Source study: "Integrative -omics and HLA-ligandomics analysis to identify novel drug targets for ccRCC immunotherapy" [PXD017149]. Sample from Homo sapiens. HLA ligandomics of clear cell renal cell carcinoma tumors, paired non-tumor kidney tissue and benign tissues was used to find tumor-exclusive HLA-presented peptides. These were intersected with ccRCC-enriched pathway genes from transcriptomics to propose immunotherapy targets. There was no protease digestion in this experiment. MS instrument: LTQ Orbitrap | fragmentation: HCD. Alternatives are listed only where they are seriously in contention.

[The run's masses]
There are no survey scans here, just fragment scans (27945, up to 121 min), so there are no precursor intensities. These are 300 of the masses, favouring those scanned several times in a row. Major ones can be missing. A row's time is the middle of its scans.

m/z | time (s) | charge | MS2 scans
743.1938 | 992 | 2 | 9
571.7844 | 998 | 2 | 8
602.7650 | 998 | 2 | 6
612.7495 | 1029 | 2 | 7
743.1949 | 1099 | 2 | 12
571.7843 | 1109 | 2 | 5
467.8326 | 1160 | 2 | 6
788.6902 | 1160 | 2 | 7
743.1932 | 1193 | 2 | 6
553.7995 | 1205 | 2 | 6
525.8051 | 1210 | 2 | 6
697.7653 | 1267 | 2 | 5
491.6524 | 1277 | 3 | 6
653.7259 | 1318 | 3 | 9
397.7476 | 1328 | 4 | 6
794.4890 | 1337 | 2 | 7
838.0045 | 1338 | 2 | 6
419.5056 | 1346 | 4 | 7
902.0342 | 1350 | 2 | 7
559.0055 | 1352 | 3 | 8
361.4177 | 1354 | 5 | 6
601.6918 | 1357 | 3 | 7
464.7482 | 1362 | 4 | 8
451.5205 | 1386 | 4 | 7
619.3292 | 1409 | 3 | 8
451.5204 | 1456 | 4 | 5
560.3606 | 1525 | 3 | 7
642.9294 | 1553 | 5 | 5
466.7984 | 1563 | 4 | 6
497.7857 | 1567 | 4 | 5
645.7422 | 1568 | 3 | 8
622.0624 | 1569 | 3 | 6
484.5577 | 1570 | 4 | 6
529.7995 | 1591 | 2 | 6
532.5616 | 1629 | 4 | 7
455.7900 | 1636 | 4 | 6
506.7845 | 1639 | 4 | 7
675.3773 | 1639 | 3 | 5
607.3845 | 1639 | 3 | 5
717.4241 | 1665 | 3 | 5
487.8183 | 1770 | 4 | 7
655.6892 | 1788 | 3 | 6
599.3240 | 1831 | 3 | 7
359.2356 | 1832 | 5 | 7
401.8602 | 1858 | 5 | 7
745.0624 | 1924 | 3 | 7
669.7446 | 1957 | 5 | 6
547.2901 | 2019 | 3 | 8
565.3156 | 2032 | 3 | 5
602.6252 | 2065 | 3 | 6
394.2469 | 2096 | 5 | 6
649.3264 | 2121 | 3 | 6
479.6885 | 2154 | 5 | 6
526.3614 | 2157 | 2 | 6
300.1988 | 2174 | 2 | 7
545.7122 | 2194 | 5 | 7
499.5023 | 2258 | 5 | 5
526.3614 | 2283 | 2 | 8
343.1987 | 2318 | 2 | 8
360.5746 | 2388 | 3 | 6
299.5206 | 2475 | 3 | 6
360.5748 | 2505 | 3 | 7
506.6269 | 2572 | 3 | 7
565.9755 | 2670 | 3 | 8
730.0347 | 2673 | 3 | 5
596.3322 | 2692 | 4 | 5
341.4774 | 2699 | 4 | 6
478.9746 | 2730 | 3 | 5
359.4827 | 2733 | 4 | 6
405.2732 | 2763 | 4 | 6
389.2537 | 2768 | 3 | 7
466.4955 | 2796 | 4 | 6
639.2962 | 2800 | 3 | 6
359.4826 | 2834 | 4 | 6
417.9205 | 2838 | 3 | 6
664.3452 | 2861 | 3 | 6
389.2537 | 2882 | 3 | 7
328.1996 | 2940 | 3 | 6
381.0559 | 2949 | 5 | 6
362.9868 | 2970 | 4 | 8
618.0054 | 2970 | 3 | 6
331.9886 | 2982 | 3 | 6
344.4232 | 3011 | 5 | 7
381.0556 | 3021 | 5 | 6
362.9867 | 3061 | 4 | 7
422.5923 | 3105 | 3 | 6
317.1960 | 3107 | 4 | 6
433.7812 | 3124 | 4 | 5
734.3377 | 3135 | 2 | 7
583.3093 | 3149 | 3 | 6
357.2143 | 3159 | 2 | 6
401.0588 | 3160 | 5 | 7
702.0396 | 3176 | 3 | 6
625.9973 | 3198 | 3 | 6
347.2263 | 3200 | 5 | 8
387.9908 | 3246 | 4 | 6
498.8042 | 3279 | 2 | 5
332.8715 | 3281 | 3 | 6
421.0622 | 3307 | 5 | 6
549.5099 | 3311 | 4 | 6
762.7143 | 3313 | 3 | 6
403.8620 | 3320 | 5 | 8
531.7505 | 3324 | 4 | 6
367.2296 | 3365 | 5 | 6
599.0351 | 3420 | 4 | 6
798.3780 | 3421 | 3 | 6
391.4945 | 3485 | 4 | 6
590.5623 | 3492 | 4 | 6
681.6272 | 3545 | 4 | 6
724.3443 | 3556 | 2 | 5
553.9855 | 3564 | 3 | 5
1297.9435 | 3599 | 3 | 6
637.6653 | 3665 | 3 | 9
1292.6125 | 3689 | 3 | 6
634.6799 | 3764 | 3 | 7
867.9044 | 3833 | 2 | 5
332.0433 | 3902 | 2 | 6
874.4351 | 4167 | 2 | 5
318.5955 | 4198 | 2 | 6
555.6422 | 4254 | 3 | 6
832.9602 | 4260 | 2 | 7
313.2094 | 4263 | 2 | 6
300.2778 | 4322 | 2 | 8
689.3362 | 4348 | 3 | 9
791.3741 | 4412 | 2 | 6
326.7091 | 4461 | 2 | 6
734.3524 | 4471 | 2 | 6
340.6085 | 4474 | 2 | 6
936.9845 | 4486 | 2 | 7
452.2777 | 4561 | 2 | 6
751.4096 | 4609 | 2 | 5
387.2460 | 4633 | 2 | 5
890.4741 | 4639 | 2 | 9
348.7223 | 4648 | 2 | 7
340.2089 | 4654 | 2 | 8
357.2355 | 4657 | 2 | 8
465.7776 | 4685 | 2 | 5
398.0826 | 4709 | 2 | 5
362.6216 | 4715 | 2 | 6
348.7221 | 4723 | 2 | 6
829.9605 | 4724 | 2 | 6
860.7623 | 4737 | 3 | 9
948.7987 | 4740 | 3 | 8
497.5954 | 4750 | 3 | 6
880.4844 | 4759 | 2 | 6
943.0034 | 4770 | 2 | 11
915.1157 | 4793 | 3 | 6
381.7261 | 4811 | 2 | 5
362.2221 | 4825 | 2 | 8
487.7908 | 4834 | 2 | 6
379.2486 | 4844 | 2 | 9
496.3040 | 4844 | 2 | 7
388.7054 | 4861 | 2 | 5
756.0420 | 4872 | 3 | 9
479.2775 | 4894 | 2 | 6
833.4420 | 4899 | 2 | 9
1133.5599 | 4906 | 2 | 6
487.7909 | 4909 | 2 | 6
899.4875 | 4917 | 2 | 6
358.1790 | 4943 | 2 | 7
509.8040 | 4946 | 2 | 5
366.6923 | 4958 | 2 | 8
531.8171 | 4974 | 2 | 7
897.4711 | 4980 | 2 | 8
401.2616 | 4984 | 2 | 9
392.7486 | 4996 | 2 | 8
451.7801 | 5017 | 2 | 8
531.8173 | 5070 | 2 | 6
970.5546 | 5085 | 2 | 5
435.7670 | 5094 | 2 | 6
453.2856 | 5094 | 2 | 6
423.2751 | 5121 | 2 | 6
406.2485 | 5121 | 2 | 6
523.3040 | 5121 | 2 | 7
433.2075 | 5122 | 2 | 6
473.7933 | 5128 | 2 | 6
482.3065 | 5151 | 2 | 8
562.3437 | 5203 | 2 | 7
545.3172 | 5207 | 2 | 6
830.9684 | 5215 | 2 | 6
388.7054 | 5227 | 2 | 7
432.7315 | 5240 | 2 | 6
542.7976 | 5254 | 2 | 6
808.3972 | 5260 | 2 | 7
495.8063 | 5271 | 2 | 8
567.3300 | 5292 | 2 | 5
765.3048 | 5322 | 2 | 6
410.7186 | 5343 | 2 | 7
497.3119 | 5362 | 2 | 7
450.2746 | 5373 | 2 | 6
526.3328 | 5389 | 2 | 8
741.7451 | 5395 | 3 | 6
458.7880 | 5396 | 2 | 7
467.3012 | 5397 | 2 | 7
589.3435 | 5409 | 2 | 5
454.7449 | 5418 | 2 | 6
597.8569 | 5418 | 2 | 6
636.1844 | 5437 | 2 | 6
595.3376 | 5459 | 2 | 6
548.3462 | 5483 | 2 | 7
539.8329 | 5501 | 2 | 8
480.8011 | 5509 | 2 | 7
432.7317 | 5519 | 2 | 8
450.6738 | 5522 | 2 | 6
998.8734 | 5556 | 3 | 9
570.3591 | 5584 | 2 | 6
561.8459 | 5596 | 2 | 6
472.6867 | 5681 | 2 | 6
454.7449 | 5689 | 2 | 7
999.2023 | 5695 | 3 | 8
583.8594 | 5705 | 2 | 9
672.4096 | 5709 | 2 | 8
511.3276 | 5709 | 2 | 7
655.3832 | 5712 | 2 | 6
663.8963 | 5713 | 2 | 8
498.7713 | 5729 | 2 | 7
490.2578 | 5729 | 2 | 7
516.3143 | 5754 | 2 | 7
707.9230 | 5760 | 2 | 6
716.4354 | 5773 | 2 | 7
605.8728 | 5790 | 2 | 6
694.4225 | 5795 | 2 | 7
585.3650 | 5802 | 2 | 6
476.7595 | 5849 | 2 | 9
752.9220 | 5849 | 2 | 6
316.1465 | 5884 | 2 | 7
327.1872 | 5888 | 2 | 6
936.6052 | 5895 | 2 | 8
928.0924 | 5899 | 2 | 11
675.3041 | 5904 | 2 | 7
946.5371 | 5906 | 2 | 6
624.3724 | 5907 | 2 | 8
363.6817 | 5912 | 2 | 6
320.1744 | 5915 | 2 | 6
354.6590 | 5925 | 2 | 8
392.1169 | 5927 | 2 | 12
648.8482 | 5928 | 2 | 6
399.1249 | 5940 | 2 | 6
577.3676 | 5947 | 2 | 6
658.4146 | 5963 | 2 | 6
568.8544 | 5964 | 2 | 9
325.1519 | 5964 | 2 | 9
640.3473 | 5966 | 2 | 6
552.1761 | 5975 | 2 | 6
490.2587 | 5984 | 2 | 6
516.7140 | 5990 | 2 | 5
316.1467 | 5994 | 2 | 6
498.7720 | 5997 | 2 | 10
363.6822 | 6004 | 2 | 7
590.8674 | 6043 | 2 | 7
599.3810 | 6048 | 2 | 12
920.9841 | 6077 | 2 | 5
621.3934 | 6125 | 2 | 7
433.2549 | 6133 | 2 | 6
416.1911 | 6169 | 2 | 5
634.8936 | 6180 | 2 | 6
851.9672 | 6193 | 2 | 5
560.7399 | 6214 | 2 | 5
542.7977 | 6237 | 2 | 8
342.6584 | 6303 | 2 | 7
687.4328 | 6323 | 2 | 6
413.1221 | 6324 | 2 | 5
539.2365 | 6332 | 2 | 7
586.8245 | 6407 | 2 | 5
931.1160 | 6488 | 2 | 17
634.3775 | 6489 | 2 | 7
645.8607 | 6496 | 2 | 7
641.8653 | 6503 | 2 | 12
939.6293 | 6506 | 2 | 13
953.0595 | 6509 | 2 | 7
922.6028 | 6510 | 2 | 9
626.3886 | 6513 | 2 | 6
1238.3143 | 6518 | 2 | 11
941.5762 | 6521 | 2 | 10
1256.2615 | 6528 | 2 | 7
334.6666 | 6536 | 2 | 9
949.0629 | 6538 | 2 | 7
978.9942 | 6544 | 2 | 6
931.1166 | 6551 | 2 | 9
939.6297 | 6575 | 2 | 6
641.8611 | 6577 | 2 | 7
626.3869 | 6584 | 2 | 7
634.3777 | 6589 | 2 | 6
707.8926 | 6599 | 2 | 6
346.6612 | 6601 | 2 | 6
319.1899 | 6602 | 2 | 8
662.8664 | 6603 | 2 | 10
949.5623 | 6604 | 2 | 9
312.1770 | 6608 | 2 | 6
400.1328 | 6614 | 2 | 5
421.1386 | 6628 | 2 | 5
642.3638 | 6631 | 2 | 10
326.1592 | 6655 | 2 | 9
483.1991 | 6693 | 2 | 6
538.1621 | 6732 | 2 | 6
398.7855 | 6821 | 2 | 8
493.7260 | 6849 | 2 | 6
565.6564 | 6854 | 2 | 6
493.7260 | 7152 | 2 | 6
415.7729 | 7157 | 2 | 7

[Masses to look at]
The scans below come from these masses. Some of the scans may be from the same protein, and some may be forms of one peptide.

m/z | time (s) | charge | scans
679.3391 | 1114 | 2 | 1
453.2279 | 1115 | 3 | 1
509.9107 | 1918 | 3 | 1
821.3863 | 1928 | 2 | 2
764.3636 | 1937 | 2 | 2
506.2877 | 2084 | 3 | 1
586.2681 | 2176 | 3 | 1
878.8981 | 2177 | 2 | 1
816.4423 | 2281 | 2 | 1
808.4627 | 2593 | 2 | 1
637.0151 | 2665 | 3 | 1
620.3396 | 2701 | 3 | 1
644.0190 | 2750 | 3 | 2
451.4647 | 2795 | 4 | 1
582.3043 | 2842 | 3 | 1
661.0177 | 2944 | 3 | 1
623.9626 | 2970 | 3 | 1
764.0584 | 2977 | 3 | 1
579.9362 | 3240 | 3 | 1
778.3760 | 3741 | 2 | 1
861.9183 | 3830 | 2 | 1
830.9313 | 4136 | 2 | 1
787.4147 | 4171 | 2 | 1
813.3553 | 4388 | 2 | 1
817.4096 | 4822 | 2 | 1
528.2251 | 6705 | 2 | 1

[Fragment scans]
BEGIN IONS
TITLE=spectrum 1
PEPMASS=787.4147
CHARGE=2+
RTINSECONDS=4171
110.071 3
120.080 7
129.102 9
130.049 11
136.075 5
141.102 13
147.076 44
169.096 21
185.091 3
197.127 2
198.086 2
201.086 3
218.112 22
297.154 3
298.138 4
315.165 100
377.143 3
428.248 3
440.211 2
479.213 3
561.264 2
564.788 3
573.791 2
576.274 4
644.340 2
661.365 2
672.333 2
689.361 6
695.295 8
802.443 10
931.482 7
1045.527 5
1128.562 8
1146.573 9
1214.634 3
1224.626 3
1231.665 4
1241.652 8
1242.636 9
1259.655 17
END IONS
Peaks accounted for: imm. F at 120.080, y1-NH3 at 130.049, PA-CO internal at 141.102, y1 at 147.076, PA internal at 169.096, y2-NH3 at 201.086, y2 at 218.112, b3-H2O at 297.154, b3-NH3 at 298.138, b3 at 315.165, DNF internal at 377.143, y4 at 428.248, b10-H2O 2+ at 564.788, b10 2+ at 573.791, b5 at 576.274, a6 at 661.365, b6-NH3 at 672.333, b6 at 689.361, b7 at 802.443, b8 at 931.482, b9 at 1045.527, b10-H2O at 1128.562, b10 at 1146.573, a11 at 1231.665, b11-H2O at 1241.652, b11-NH3 at 1242.636, b11 at 1259.655
Putative peptide: KADNFLLENTLPAQ
ID confidence: 99%

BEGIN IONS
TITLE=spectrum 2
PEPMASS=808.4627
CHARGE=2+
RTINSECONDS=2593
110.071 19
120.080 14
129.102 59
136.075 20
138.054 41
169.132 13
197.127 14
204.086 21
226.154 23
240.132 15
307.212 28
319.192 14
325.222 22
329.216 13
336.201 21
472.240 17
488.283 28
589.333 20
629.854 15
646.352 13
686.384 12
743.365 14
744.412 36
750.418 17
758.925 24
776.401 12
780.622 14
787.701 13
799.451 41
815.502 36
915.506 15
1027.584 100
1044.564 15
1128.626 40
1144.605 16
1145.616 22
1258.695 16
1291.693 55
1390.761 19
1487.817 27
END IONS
Peaks accounted for: imm. Y at 136.075, PV-CO internal at 169.132, PV internal at 197.127, b2 at 226.154, b3-H2O at 307.212, b3 at 325.222, b4 at 488.283, b5 at 589.333, y11 2+ at 646.352, b6 at 686.384, y13 2+ at 744.412, prec-H2O 2+ at 799.451, y7 at 815.502, y9 at 1027.584, y10 at 1128.626, y11 at 1291.693, y12 at 1390.761, y13 at 1487.817
Putative peptide: KPVYTPDQSVKVRV
ID confidence: 99%

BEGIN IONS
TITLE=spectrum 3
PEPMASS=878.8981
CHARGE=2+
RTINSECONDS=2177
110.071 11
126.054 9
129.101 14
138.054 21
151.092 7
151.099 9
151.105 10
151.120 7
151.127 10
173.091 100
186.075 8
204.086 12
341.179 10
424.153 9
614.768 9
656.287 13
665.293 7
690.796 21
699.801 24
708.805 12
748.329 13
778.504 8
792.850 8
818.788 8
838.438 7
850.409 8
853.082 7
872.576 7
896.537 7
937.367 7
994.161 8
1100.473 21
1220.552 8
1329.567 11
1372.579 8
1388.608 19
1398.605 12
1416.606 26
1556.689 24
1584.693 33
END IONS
Peaks accounted for: imm. H at 110.071, y2 at 173.091, y4 at 341.179, b4 at 424.153, b10 2+ at 614.768, b11-H2O 2+ at 656.287, b11 2+ at 665.293, b12-H2O 2+ at 699.801, b12 2+ at 708.805, b13-H2O 2+ at 748.329, b14 2+ at 792.850, b9 at 1100.473, y11 at 1220.552, b11 at 1329.567, a12 at 1388.608, b12-H2O at 1398.605, b12 at 1416.606, a14 at 1556.689, b14 at 1584.693
Putative peptide: DNGHLYREDQTSPAPG
ID confidence: 90%

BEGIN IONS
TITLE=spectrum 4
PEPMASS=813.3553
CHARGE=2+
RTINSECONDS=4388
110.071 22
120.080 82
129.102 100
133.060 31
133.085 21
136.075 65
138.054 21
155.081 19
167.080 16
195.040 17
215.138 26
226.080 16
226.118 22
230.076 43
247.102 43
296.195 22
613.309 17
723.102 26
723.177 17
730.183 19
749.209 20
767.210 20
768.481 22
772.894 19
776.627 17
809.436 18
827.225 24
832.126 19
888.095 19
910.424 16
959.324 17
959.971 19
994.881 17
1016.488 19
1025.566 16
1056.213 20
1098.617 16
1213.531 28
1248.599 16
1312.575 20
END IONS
Peaks accounted for: none made
Putative peptide: not identified

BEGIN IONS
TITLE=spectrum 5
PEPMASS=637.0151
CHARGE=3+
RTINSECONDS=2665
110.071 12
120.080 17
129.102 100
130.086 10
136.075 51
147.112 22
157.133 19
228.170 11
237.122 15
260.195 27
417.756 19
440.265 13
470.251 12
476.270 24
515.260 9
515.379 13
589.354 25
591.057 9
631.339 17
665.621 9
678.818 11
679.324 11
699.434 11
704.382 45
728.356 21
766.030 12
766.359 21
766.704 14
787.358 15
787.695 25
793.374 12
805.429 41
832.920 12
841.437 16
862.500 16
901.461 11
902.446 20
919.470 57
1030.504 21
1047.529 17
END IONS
Peaks accounted for: y1-H2O at 129.102, y1-NH3 at 130.086, imm. Y at 136.075, y1 at 147.112, b2 at 228.170, y2 at 260.195, y4 at 476.270, y9-H2O 2+ at 515.260, y5 at 589.354, prec-NH3 3+ at 631.339, b6 at 699.434, y6 at 704.382, y7 at 805.429, y14-NH3 2+ at 832.920, y14 2+ at 841.437, b7 at 862.500, y8-H2O at 901.461, y8-NH3 at 902.446, y8 at 919.470, y9-NH3 at 1030.504, y9 at 1047.529
Putative peptide: VKKELTYQNTDLSEIK
ID confidence: 99%

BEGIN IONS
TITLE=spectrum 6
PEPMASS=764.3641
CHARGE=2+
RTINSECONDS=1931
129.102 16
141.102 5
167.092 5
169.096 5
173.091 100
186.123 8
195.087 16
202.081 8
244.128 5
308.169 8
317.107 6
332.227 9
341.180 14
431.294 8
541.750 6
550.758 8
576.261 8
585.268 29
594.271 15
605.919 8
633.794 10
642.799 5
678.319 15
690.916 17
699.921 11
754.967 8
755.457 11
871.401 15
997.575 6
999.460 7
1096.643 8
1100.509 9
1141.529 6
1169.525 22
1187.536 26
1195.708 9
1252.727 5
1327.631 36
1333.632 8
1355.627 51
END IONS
Against scan 3, this peptide measures about 229.07 Da lighter. Recurring here: scan 3's y2 and y4. Shifted by that mass, divided by the ion's charge: that scan's b4 to 195.087 (b2 here), b9 to 871.401 (b7 here), b11 to 1100.509 (b9 here), b11 2+ to 550.758 (b9 2+ here), b12 to 1187.536 (b10 here).
Peaks accounted for: PA-CO internal at 141.102, a2 at 167.092, PA internal at 169.096, y2 at 173.091, b2 at 195.087, y3 at 244.128, b3 at 308.169, y4 at 341.180, b9-H2O 2+ at 541.750, b9 2+ at 550.758, b10-H2O 2+ at 585.268, b10 2+ at 594.271, b11-H2O 2+ at 633.794, b11 2+ at 642.799, b12 2+ at 678.319, b7 at 871.401, b8 at 999.460, b9 at 1100.509, b10-H2O at 1169.525, b10 at 1187.536, a12 at 1327.631, y12 at 1333.632, b12 at 1355.627
Putative peptide: GHLYREDQTSPAPG
ID confidence: 99%

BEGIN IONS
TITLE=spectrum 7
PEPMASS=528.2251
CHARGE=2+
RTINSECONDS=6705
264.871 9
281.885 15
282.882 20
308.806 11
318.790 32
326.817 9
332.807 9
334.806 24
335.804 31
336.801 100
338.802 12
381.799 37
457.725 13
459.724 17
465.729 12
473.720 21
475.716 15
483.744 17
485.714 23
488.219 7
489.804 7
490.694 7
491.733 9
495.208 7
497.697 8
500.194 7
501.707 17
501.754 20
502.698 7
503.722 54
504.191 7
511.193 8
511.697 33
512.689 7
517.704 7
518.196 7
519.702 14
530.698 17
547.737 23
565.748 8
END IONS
Peaks accounted for: none made
Putative peptide: unidentified

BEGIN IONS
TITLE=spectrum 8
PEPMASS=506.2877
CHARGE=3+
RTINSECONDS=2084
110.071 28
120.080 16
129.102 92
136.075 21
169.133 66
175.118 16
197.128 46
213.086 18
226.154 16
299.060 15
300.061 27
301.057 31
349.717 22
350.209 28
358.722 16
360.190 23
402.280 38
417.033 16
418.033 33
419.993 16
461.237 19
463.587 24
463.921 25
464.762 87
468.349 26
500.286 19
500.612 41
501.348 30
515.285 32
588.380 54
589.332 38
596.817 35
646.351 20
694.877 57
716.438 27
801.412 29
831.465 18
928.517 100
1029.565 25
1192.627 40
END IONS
Compared with scan 2, this peptide measures about 99.07 Da lighter. Shared peaks include scan 2's b2 and b5. Shifted by that mass, divided by the ion's charge: scan 2's y7 to 716.438 (y6 here), y9 to 928.517 (y8 here), y10 to 1029.565 (y9 here), y11 to 1192.627 (y10 here), y11 2+ to 596.817 (y10 2+ here).
Peaks accounted for: imm. Y at 136.075, PV-CO internal at 169.133, y1 at 175.118, PV internal at 197.128, PD internal at 213.086, b2 at 226.154, y6-H2O 2+ at 349.717, y6-NH3 2+ at 350.209, y6 2+ at 358.722, PVY internal at 360.190, y3 at 402.280, PVYT internal at 461.237, y12 3+ at 463.587, y12 3+ isotope at 463.921, y8 2+ at 464.762, prec-H2O 3+ at 500.286, prec-NH3 3+ at 500.612, y4 at 501.348, y9 2+ at 515.285, y5 at 588.380, b5 at 589.332, y10 2+ at 596.817, y11 2+ at 646.351, y12 2+ at 694.877, y6 at 716.438, b7 at 801.412, y7 at 831.465, y8 at 928.517, y9 at 1029.565, y10 at 1192.627
Putative peptide: KPVYTPDQSVKVR
ID confidence: 99%

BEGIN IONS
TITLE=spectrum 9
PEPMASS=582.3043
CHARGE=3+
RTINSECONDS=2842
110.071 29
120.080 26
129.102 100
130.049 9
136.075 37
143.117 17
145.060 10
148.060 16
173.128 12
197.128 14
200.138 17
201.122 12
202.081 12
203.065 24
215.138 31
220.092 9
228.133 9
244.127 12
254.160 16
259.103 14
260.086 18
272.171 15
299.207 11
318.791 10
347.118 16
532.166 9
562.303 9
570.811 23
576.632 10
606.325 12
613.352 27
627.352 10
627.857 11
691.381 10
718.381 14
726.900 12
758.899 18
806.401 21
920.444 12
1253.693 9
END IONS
Peaks accounted for: b2 at 200.138, y2-H2O at 202.081, y2-NH3 at 203.065, y2 at 220.092, y3-H2O at 259.103, y3-NH3 at 260.086, b3 at 299.207, y4-NH3 at 347.118, b10-NH3 2+ at 562.303, b10 2+ at 570.811, prec-NH3 3+ at 576.632, b11 2+ at 627.352, b11 2+ isotope at 627.857, b12 2+ at 691.381, b11 at 1253.693
Putative peptide: AKVQWKVDNALQSGNS
ID confidence: 90%

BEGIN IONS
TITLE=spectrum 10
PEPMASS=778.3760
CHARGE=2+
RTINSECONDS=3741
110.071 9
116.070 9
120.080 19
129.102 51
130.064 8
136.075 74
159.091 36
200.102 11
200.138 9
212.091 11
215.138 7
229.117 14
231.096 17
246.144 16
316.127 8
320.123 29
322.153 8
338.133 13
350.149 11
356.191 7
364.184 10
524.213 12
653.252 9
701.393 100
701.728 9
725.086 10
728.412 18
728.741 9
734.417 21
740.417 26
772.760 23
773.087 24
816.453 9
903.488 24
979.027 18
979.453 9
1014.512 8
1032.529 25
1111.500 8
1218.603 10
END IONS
Peaks accounted for: imm. Y at 136.075, imm. W at 159.091, y2-NH3 at 229.117, y2 at 246.144, b3-H2O at 320.123, b3 at 338.133, y3-H2O at 356.191, b4 at 524.213, b5 at 653.252, y8 at 816.453, y9 at 903.488, y10-H2O at 1014.512, y10 at 1032.529, b10 at 1111.500, y11 at 1218.603
Putative peptide: SSYWESAKTAAQNL
ID confidence: 90%

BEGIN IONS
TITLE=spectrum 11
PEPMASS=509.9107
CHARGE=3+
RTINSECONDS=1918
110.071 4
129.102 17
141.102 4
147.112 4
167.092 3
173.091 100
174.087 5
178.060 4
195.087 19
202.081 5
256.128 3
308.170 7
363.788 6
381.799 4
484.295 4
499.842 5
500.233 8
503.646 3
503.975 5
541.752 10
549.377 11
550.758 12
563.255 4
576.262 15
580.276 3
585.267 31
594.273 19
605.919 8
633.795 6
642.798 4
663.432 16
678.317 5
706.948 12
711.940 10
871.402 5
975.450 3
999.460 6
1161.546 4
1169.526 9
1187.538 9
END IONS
Same neutral mass as scan 6, in a different charge state and at about the same time. Recurring here: that scan's b7, b8, b9 2+, b10, b10 2+, b11 2+, b12 2+ and y2.
Peaks accounted for: imm. H at 110.071, a2 at 167.092, y2 at 173.091, b2 at 195.087, SPA internal at 256.128, b3 at 308.170, b8 2+ at 500.233, b9-H2O 2+ at 541.752, b9 2+ at 550.758, b10-H2O 2+ at 585.267, b10 2+ at 594.273, b11-H2O 2+ at 633.795, b11 2+ at 642.798, b12 2+ at 678.317, b7 at 871.402, b8 at 999.460, b10-H2O at 1169.526, b10 at 1187.538
Putative peptide: GHLYREDQTSPAPG
ID confidence: 99%

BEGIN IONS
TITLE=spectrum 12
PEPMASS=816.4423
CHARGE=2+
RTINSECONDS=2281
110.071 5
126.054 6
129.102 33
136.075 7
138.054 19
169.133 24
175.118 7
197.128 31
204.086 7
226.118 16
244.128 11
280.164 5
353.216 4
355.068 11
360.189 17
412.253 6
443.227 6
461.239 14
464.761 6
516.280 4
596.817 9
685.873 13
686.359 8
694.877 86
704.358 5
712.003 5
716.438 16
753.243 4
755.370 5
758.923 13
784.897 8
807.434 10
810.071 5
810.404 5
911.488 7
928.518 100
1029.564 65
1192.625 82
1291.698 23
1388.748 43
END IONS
Relative to scan 8, the neutral mass is about 115.03 Da heavier. Recurring here: scan 8's y1, y6, y8, y8 2+, y9, y10, y10 2+ and y12 2+. Moved by the same mass: that scan's b5 to 704.358 (b6 here).
Peaks accounted for: imm. Y at 136.075, PV-CO internal at 169.133, y1 at 175.118, PV internal at 197.128, b2-H2O at 226.118, b2 at 244.128, PVY internal at 360.189, PVYT internal at 461.239, y8 2+ at 464.761, y10 2+ at 596.817, y12-H2O 2+ at 685.873, y12 2+ at 694.877, b6 at 704.358, y6 at 716.438, y13 2+ at 758.923, prec-H2O 2+ at 807.434, y8-NH3 at 911.488, y8 at 928.518, y9 at 1029.564, y10 at 1192.625, y11 at 1291.698, y12 at 1388.748
Putative peptide: DKPVYTPDQSVKVR
ID confidence: 99%

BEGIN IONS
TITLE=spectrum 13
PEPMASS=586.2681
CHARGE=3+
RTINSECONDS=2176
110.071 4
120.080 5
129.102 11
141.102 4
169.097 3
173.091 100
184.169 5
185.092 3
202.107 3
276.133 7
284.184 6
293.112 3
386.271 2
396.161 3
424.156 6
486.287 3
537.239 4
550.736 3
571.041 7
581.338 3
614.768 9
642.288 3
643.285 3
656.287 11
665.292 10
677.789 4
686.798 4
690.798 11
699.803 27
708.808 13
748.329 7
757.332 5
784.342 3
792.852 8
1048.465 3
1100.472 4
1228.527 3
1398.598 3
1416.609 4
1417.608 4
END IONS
The same neutral mass as scan 3, in a different charge state and at about the same time. Shared peaks include scan 3's b4, b9, b10 2+, b11 2+, b12, b12 2+, b14 2+ and y2.
Peaks accounted for: imm. H at 110.071, PA-CO internal at 141.102, PA internal at 169.097, y2 at 173.091, SP internal at 185.092, a4 at 396.161, b4 at 424.156, b5 at 537.239, b9 2+ at 550.736, b10 2+ at 614.768, b11-H2O 2+ at 656.287, b11 2+ at 665.292, b12-H2O 2+ at 699.803, b12 2+ at 708.808, b13-H2O 2+ at 748.329, b13 2+ at 757.332, b14-NH3 2+ at 784.342, b14 2+ at 792.852, b9 at 1100.472, b10 at 1228.527, b12-H2O at 1398.598, b12 at 1416.609, b12 isotope at 1417.608
Putative peptide: DNGHLYREDQTSPAPG
ID confidence: 99%

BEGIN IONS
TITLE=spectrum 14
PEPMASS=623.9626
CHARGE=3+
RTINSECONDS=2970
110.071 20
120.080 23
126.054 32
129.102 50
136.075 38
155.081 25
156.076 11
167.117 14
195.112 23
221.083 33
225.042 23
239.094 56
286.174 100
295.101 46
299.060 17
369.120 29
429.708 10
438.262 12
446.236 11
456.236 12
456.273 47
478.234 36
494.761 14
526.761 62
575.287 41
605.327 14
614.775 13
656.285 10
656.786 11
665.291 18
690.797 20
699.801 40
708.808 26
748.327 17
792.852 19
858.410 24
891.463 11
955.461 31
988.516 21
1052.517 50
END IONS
Relative to scan 13, the neutral mass is about 113.08 Da heavier. The peaks in common include scan 13's b11 2+, b12 2+ and b14 2+. Moved by the same mass: that scan's y2 to 286.174 (y3 here).
Peaks accounted for: imm. H at 110.071, imm. Y at 136.075, y3 at 286.174, b11-H2O 2+ at 656.285, b11-H2O 2+ isotope at 656.786, b11 2+ at 665.291, b12-H2O 2+ at 699.801, b12 2+ at 708.808, b13-H2O 2+ at 748.327, b14 2+ at 792.852
Putative peptide: DNGHLYREDQTSPAPGL
ID confidence: 90%

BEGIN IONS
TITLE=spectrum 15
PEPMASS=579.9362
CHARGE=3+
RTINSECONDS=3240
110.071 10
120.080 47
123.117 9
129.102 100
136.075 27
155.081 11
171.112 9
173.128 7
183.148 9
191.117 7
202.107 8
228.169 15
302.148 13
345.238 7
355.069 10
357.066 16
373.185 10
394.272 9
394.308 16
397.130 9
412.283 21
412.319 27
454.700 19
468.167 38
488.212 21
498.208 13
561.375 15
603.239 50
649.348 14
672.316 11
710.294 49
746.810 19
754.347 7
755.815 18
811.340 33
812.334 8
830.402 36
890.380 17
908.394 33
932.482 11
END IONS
Peaks accounted for: b6 at 710.294, y8 at 830.402, b8-H2O at 890.380, b8 at 908.394
Putative peptide: EEEQPPPTPVSGEEGR
ID confidence: 60%

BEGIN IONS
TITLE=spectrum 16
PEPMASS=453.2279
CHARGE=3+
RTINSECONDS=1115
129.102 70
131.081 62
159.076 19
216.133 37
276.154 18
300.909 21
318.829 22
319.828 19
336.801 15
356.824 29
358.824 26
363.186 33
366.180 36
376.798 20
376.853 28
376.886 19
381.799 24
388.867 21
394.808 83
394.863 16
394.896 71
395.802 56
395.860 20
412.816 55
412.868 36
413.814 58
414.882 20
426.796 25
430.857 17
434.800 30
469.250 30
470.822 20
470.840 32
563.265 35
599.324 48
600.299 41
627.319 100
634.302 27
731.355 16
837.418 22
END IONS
Peaks accounted for: a2 at 131.081, b2 at 159.076, y2 at 276.154, y3 at 363.186, y7 2+ at 366.180, PRSGA internal at 469.250, y5 at 563.265, a7 at 599.324, y12 2+ at 600.299, b7 at 627.319, y6 at 634.302, y7 at 731.355
Putative peptide: SAPRSGAPAAESKE
ID confidence: 90%

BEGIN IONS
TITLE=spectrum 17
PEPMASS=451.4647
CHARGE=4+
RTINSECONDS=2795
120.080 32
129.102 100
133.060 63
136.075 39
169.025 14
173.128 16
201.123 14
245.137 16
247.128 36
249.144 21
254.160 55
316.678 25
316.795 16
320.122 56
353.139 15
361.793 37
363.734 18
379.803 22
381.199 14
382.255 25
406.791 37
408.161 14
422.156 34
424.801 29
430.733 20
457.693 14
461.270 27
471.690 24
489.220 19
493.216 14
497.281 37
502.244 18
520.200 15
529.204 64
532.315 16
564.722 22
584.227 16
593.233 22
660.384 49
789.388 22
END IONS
Peaks accounted for: imm. Y at 136.075, y4 2+ at 249.144, y4 at 497.281, y6 at 789.388
Putative peptide: KHECTLSSQEYVHEL
ID confidence: 60%

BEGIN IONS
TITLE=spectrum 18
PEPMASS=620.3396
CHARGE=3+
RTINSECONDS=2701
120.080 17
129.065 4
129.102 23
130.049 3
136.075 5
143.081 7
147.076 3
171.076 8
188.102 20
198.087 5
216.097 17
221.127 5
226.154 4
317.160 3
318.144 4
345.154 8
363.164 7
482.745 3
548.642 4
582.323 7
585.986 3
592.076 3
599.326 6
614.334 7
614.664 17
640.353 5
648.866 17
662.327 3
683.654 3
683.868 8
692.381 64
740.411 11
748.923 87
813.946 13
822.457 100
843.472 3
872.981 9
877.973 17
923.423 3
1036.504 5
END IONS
Peaks accounted for: imm. F at 120.080, y1-H2O at 129.065, y1-NH3 at 130.049, y1 at 147.076, a2 at 188.102, b2-H2O at 198.087, b2 at 216.097, b3-H2O at 345.154, b3 at 363.164, y13 3+ at 548.642, y14 3+ at 582.323, prec-H2O 3+ at 614.334, prec-NH3 3+ at 614.664, y10-NH3 2+ at 640.353, y10 2+ at 648.866, y11-NH3 2+ at 683.868, y11 2+ at 692.381, y12-NH3 2+ at 740.411, y12 2+ at 748.923, y13-NH3 2+ at 813.946, y13 2+ at 822.457, y14 2+ at 872.981
Putative peptide: NTFISPQQRWRAKVQ
ID confidence: 90%

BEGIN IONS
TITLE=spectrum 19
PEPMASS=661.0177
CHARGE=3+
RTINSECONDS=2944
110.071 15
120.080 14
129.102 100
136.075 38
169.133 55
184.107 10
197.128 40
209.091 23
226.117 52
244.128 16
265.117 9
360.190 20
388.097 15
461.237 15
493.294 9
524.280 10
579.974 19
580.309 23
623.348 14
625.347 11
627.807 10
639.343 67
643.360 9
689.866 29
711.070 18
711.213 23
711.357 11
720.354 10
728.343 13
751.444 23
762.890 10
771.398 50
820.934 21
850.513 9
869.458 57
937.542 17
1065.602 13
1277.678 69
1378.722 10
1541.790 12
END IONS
Relative to scan 12, this peptide measures about 349.16 Da heavier. Shared peaks include that scan's b2. Moved by the same mass, divided by the ion's charge: that scan's y1 to 524.280 (y4 here), y6 to 1065.602 (y9 here), y8 to 1277.678 (y11 here), y8 2+ to 639.343 (y11 2+ here), y9 to 1378.722 (y12 here).
Peaks accounted for: imm. Y at 136.075, PV-CO internal at 169.133, PV internal at 197.128, b2-H2O at 226.117, b2 at 244.128, YT internal at 265.117, PVY internal at 360.190, PVYT internal at 461.237, y4 at 524.280, y15 3+ at 579.974, y15 3+ isotope at 580.309, y5 at 623.348, y11 2+ at 639.343, y12 2+ at 689.866, y6 at 751.444, y13-NH3 2+ at 762.890, y13 2+ at 771.398, y14 2+ at 820.934, y7 at 850.513, y15 2+ at 869.458, y8 at 937.542, y9 at 1065.602, y11 at 1277.678, y12 at 1378.722, y13 at 1541.790
Putative peptide: DKPVYTPDQSVKVRVYS
ID confidence: 99%

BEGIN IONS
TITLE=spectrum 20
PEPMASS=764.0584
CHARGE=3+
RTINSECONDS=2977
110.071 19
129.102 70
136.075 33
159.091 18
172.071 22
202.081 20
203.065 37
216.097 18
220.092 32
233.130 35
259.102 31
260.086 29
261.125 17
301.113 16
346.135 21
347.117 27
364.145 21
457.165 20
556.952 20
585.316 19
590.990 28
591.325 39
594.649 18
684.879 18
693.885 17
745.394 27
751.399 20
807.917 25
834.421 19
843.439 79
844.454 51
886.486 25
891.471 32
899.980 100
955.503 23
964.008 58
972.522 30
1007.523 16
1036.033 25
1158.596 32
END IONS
Relative to scan 9, the neutral mass is about 545.26 Da heavier. The peaks in common include scan 9's y2. Shifted by that mass, divided by the ion's charge: scan 9's b2 to 745.394 (b6 here), b10 2+ to 843.439 (b14 2+ here), b11 2+ to 899.980 (b15 2+ here), b12 2+ to 964.008 (b16 2+ here).
Peaks accounted for: imm. Y at 136.075, imm. W at 159.091, GN internal at 172.071, y2-H2O at 202.081, y2-NH3 at 203.065, QS internal at 216.097, y2 at 220.092, a2 at 233.130, y3-H2O at 259.102, y3-NH3 at 260.086, b2 at 261.125, DNA internal at 301.113, y4-H2O at 346.135, y4-NH3 at 347.117, y4 at 364.145, b6 at 745.394, b13 2+ at 807.917, b14 2+ at 843.439, b15-NH3 2+ at 891.471, b15 2+ at 899.980, b8-NH3 at 955.503, b16 2+ at 964.008, b8 at 972.522, b17 2+ at 1007.523, b18 2+ at 1036.033, b9 at 1158.596
Putative peptide: YPREAKVQWKVDNALQSGNS
ID confidence: 99%

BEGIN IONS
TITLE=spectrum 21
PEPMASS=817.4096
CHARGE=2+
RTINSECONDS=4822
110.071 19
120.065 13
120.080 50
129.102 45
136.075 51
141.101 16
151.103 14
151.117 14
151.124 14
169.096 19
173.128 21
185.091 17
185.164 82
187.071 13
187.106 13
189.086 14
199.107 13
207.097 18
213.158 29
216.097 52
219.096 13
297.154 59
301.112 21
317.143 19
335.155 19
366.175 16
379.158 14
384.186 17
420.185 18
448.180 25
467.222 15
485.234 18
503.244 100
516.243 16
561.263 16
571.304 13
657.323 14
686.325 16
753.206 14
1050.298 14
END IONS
Peaks accounted for: y1 at 120.065, imm. F at 120.080, b2 at 187.071, y2-H2O at 189.086, y2 at 207.097, PAQ internal at 297.154, b3 at 301.112, y3-H2O at 317.143, y3 at 335.155, PAQS internal at 384.186, a4 at 420.185, b4 at 448.180, y5-H2O at 485.234, y5 at 503.244, b5 at 561.263, b6-NH3 at 657.323
Putative peptide: ADNFLLENTLPAQST
ID confidence: 99%

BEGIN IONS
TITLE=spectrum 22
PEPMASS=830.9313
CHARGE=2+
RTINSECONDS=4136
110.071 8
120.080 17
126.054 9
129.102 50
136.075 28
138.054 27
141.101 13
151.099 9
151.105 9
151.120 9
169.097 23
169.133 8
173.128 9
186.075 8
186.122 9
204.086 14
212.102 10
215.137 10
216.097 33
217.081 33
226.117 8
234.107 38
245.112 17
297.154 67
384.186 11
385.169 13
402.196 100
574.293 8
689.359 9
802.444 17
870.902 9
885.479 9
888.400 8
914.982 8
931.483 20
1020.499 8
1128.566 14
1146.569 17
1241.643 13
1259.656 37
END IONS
Against scan 1, this peptide measures about 87.03 Da heavier. The peaks in common include that scan's b6, b7, b8, b10 and b11. Moved by the same mass: scan 1's y1 to 234.107 (y2 here).
Peaks accounted for: imm. F at 120.080, PA-CO internal at 141.101, PA internal at 169.097, TL internal at 215.137, y2-H2O at 216.097, y2-NH3 at 217.081, y2 at 234.107, b3-H2O at 297.154, y4-H2O at 384.186, y4-NH3 at 385.169, y4 at 402.196, b6 at 689.359, b7 at 802.444, b8 at 931.483, b10-H2O at 1128.566, b10 at 1146.569, b11-H2O at 1241.643, b11 at 1259.656
Putative peptide: KADNFLLENTLPAQS
ID confidence: 90%

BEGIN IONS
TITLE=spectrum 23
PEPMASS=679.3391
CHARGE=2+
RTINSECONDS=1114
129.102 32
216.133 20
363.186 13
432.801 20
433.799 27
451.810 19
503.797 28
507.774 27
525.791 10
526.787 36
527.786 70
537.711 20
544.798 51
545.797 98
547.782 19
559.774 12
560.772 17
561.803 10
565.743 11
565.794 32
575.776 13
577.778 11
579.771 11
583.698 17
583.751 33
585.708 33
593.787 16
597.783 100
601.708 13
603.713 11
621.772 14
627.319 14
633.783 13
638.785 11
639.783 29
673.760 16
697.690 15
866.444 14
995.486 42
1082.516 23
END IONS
Peaks accounted for: y3 at 363.186, b7 at 627.319, b10 at 866.444, b11 at 995.486, b12 at 1082.516
Putative peptide: SAPRSGAPAAESKE
ID confidence: 90%

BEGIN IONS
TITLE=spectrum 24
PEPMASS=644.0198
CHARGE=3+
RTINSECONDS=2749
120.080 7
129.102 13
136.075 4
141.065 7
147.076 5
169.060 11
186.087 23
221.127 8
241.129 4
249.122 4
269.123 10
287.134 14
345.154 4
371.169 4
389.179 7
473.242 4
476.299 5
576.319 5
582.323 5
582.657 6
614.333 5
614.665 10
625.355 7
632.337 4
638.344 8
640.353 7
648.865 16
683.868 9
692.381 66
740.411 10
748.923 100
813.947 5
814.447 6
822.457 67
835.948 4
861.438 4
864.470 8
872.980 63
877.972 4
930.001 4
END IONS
Against scan 18, this peptide measures about 71.04 Da heavier. Recurring here: scan 18's y1, y10 2+, y11 2+, y12 2+, y13 2+, y14 2+ and y14 3+. Moved by the same mass: that scan's b2 to 287.134 (b3 here).
Peaks accounted for: imm. F at 120.080, y1 at 147.076, b2-NH3 at 169.060, b2 at 186.087, TF-CO internal at 221.127, TF internal at 249.122, b3-H2O at 269.123, b3 at 287.134, y14 3+ at 582.323, y14 3+ isotope at 582.657, prec-NH3 3+ at 638.344, y10-NH3 2+ at 640.353, y10 2+ at 648.865, y11-NH3 2+ at 683.868, y11 2+ at 692.381, y12-NH3 2+ at 740.411, y12 2+ at 748.923, y13-NH3 2+ at 813.947, y13-NH3 2+ isotope at 814.447, y13 2+ at 822.457, y14-NH3 2+ at 864.470, y14 2+ at 872.980, y15 2+ at 930.001
Putative peptide: ANTFISPQQRWRAKVQ
ID confidence: 90%

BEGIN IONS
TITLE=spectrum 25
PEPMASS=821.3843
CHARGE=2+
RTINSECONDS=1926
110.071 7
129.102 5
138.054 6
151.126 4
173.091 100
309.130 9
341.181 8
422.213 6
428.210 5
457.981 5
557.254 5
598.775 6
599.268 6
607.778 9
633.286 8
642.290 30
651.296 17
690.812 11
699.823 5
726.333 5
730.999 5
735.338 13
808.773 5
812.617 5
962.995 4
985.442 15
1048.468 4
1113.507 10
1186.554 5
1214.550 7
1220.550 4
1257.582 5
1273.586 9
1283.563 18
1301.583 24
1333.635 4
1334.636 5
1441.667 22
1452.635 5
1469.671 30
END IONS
Relative to scan 6, the neutral mass is about 114.04 Da heavier. The peaks in common include scan 6's y2, y4 and y12. Moved by the same mass: scan 6's b2 to 309.130 (b3 here), b3 to 422.213 (b4 here), b7 to 985.442 (b8 here), b8 to 1113.507 (b9 here), b9 to 1214.550 (b10 here).
Peaks accounted for: imm. H at 110.071, y2 at 173.091, b3 at 309.130, y4 at 341.181, b4 at 422.213, y5 at 428.210, b9 2+ at 557.254, b10-H2O 2+ at 598.775, b10-NH3 2+ at 599.268, b10 2+ at 607.778, b11-H2O 2+ at 642.290, b11 2+ at 651.296, b12-H2O 2+ at 690.812, b12 2+ at 699.823, b13-H2O 2+ at 726.333, b13 2+ at 735.338, b8 at 985.442, b9 at 1113.507, a10 at 1186.554, b10 at 1214.550, y11 at 1220.550, a11 at 1273.586, b11-H2O at 1283.563, b11 at 1301.583, y12 at 1333.635, y12 isotope at 1334.636, a13 at 1441.667, b13-NH3 at 1452.635, b13 at 1469.671
Putative peptide: NGHLYREDQTSPAPG
ID confidence: 99%

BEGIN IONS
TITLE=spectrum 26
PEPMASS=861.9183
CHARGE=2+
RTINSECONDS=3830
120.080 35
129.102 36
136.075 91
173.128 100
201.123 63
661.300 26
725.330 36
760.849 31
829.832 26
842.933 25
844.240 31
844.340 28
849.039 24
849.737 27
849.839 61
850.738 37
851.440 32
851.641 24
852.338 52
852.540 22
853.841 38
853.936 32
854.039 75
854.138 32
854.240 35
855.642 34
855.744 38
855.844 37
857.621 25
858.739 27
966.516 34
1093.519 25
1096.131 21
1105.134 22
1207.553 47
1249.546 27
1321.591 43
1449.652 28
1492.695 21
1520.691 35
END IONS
Peaks accounted for: imm. Y at 136.075, a2 at 173.128, b2 at 201.123, b11 2+ at 661.300, b12 2+ at 725.330, b13 2+ at 760.849, b9 at 1093.519, b10 at 1207.553, b11 at 1321.591, b12 at 1449.652, a13 at 1492.695, b13 at 1520.691
Putative peptide: SLEDYVRETNNQALA
ID confidence: 90%

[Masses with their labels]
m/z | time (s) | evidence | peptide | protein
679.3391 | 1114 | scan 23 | SAPRSGAPAAESKE | PHPT1
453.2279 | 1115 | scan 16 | SAPRSGAPAAESKE | PHPT1
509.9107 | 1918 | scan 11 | GHLYREDQTSPAPG | PIK3IP1
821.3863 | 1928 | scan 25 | NGHLYREDQTSPAPG | PIK3IP1
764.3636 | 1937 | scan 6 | GHLYREDQTSPAPG | PIK3IP1
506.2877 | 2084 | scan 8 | KPVYTPDQSVKVR | C5
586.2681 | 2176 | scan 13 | DNGHLYREDQTSPAPG | PIK3IP1
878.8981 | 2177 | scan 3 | DNGHLYREDQTSPAPG | PIK3IP1
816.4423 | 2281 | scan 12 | DKPVYTPDQSVKVR | C5
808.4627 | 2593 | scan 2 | KPVYTPDQSVKVRV | C5
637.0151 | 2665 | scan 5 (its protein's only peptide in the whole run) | VKKELTYQNTDLSEIK | LRRFIP1 (rests on one peptide)
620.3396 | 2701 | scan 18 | NTFISPQQRWRAKVQ | MGP
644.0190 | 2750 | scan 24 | ANTFISPQQRWRAKVQ | MGP
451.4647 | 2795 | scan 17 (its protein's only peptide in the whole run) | KHECTLSSQEYVHEL (uncertain) | DIAPH2, if the peptide is right (rests on one peptide)
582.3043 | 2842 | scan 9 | AKVQWKVDNALQSGNS | IGKC (or a close relative)
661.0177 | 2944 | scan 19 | DKPVYTPDQSVKVRVYS | C5
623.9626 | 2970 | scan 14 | DNGHLYREDQTSPAPGL | PIK3IP1
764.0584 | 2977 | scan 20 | YPREAKVQWKVDNALQSGNS | IGKC (or a close relative)
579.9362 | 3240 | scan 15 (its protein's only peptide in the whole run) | EEEQPPPTPVSGEEGR (uncertain) | HVCN1, if the peptide is right (rests on one peptide)
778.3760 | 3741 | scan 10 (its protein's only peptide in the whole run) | SSYWESAKTAAQNL | APOC2 (rests on one peptide)
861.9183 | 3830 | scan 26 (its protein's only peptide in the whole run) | SLEDYVRETNNQALA | GIMAP6 (rests on one peptide)
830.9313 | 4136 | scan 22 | KADNFLLENTLPAQS | C5
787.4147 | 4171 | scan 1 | KADNFLLENTLPAQ | C5
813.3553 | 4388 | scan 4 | unknown | -
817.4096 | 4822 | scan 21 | ADNFLLENTLPAQST | C5
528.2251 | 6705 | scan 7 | unknown | -

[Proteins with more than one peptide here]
- Scans 1, 2, 8, 12, 19, 21 and 22: 7 peptides of Complement C5 (C5, P01031). These scans cover residues 131-147 and 1170-1185 of its 1676 residues.
- Scans 3, 6, 11, 13, 14 and 25: 4 peptides of Phosphoinositide-3-kinase-interacting protein 1 (PIK3IP1, Q96FE7). These scans cover residues 28-44 of its 263 residues.
- Scans 9 and 20: 2 peptides of Immunoglobulin kappa constant (IGKC, P01834). These scans cover residues 33-52 of its 107 residues. Each could also come from a close relative.
- Scans 18 and 24: 2 peptides of Matrix Gla protein (MGP, P08493). These scans cover residues 40-55 of its 103 residues.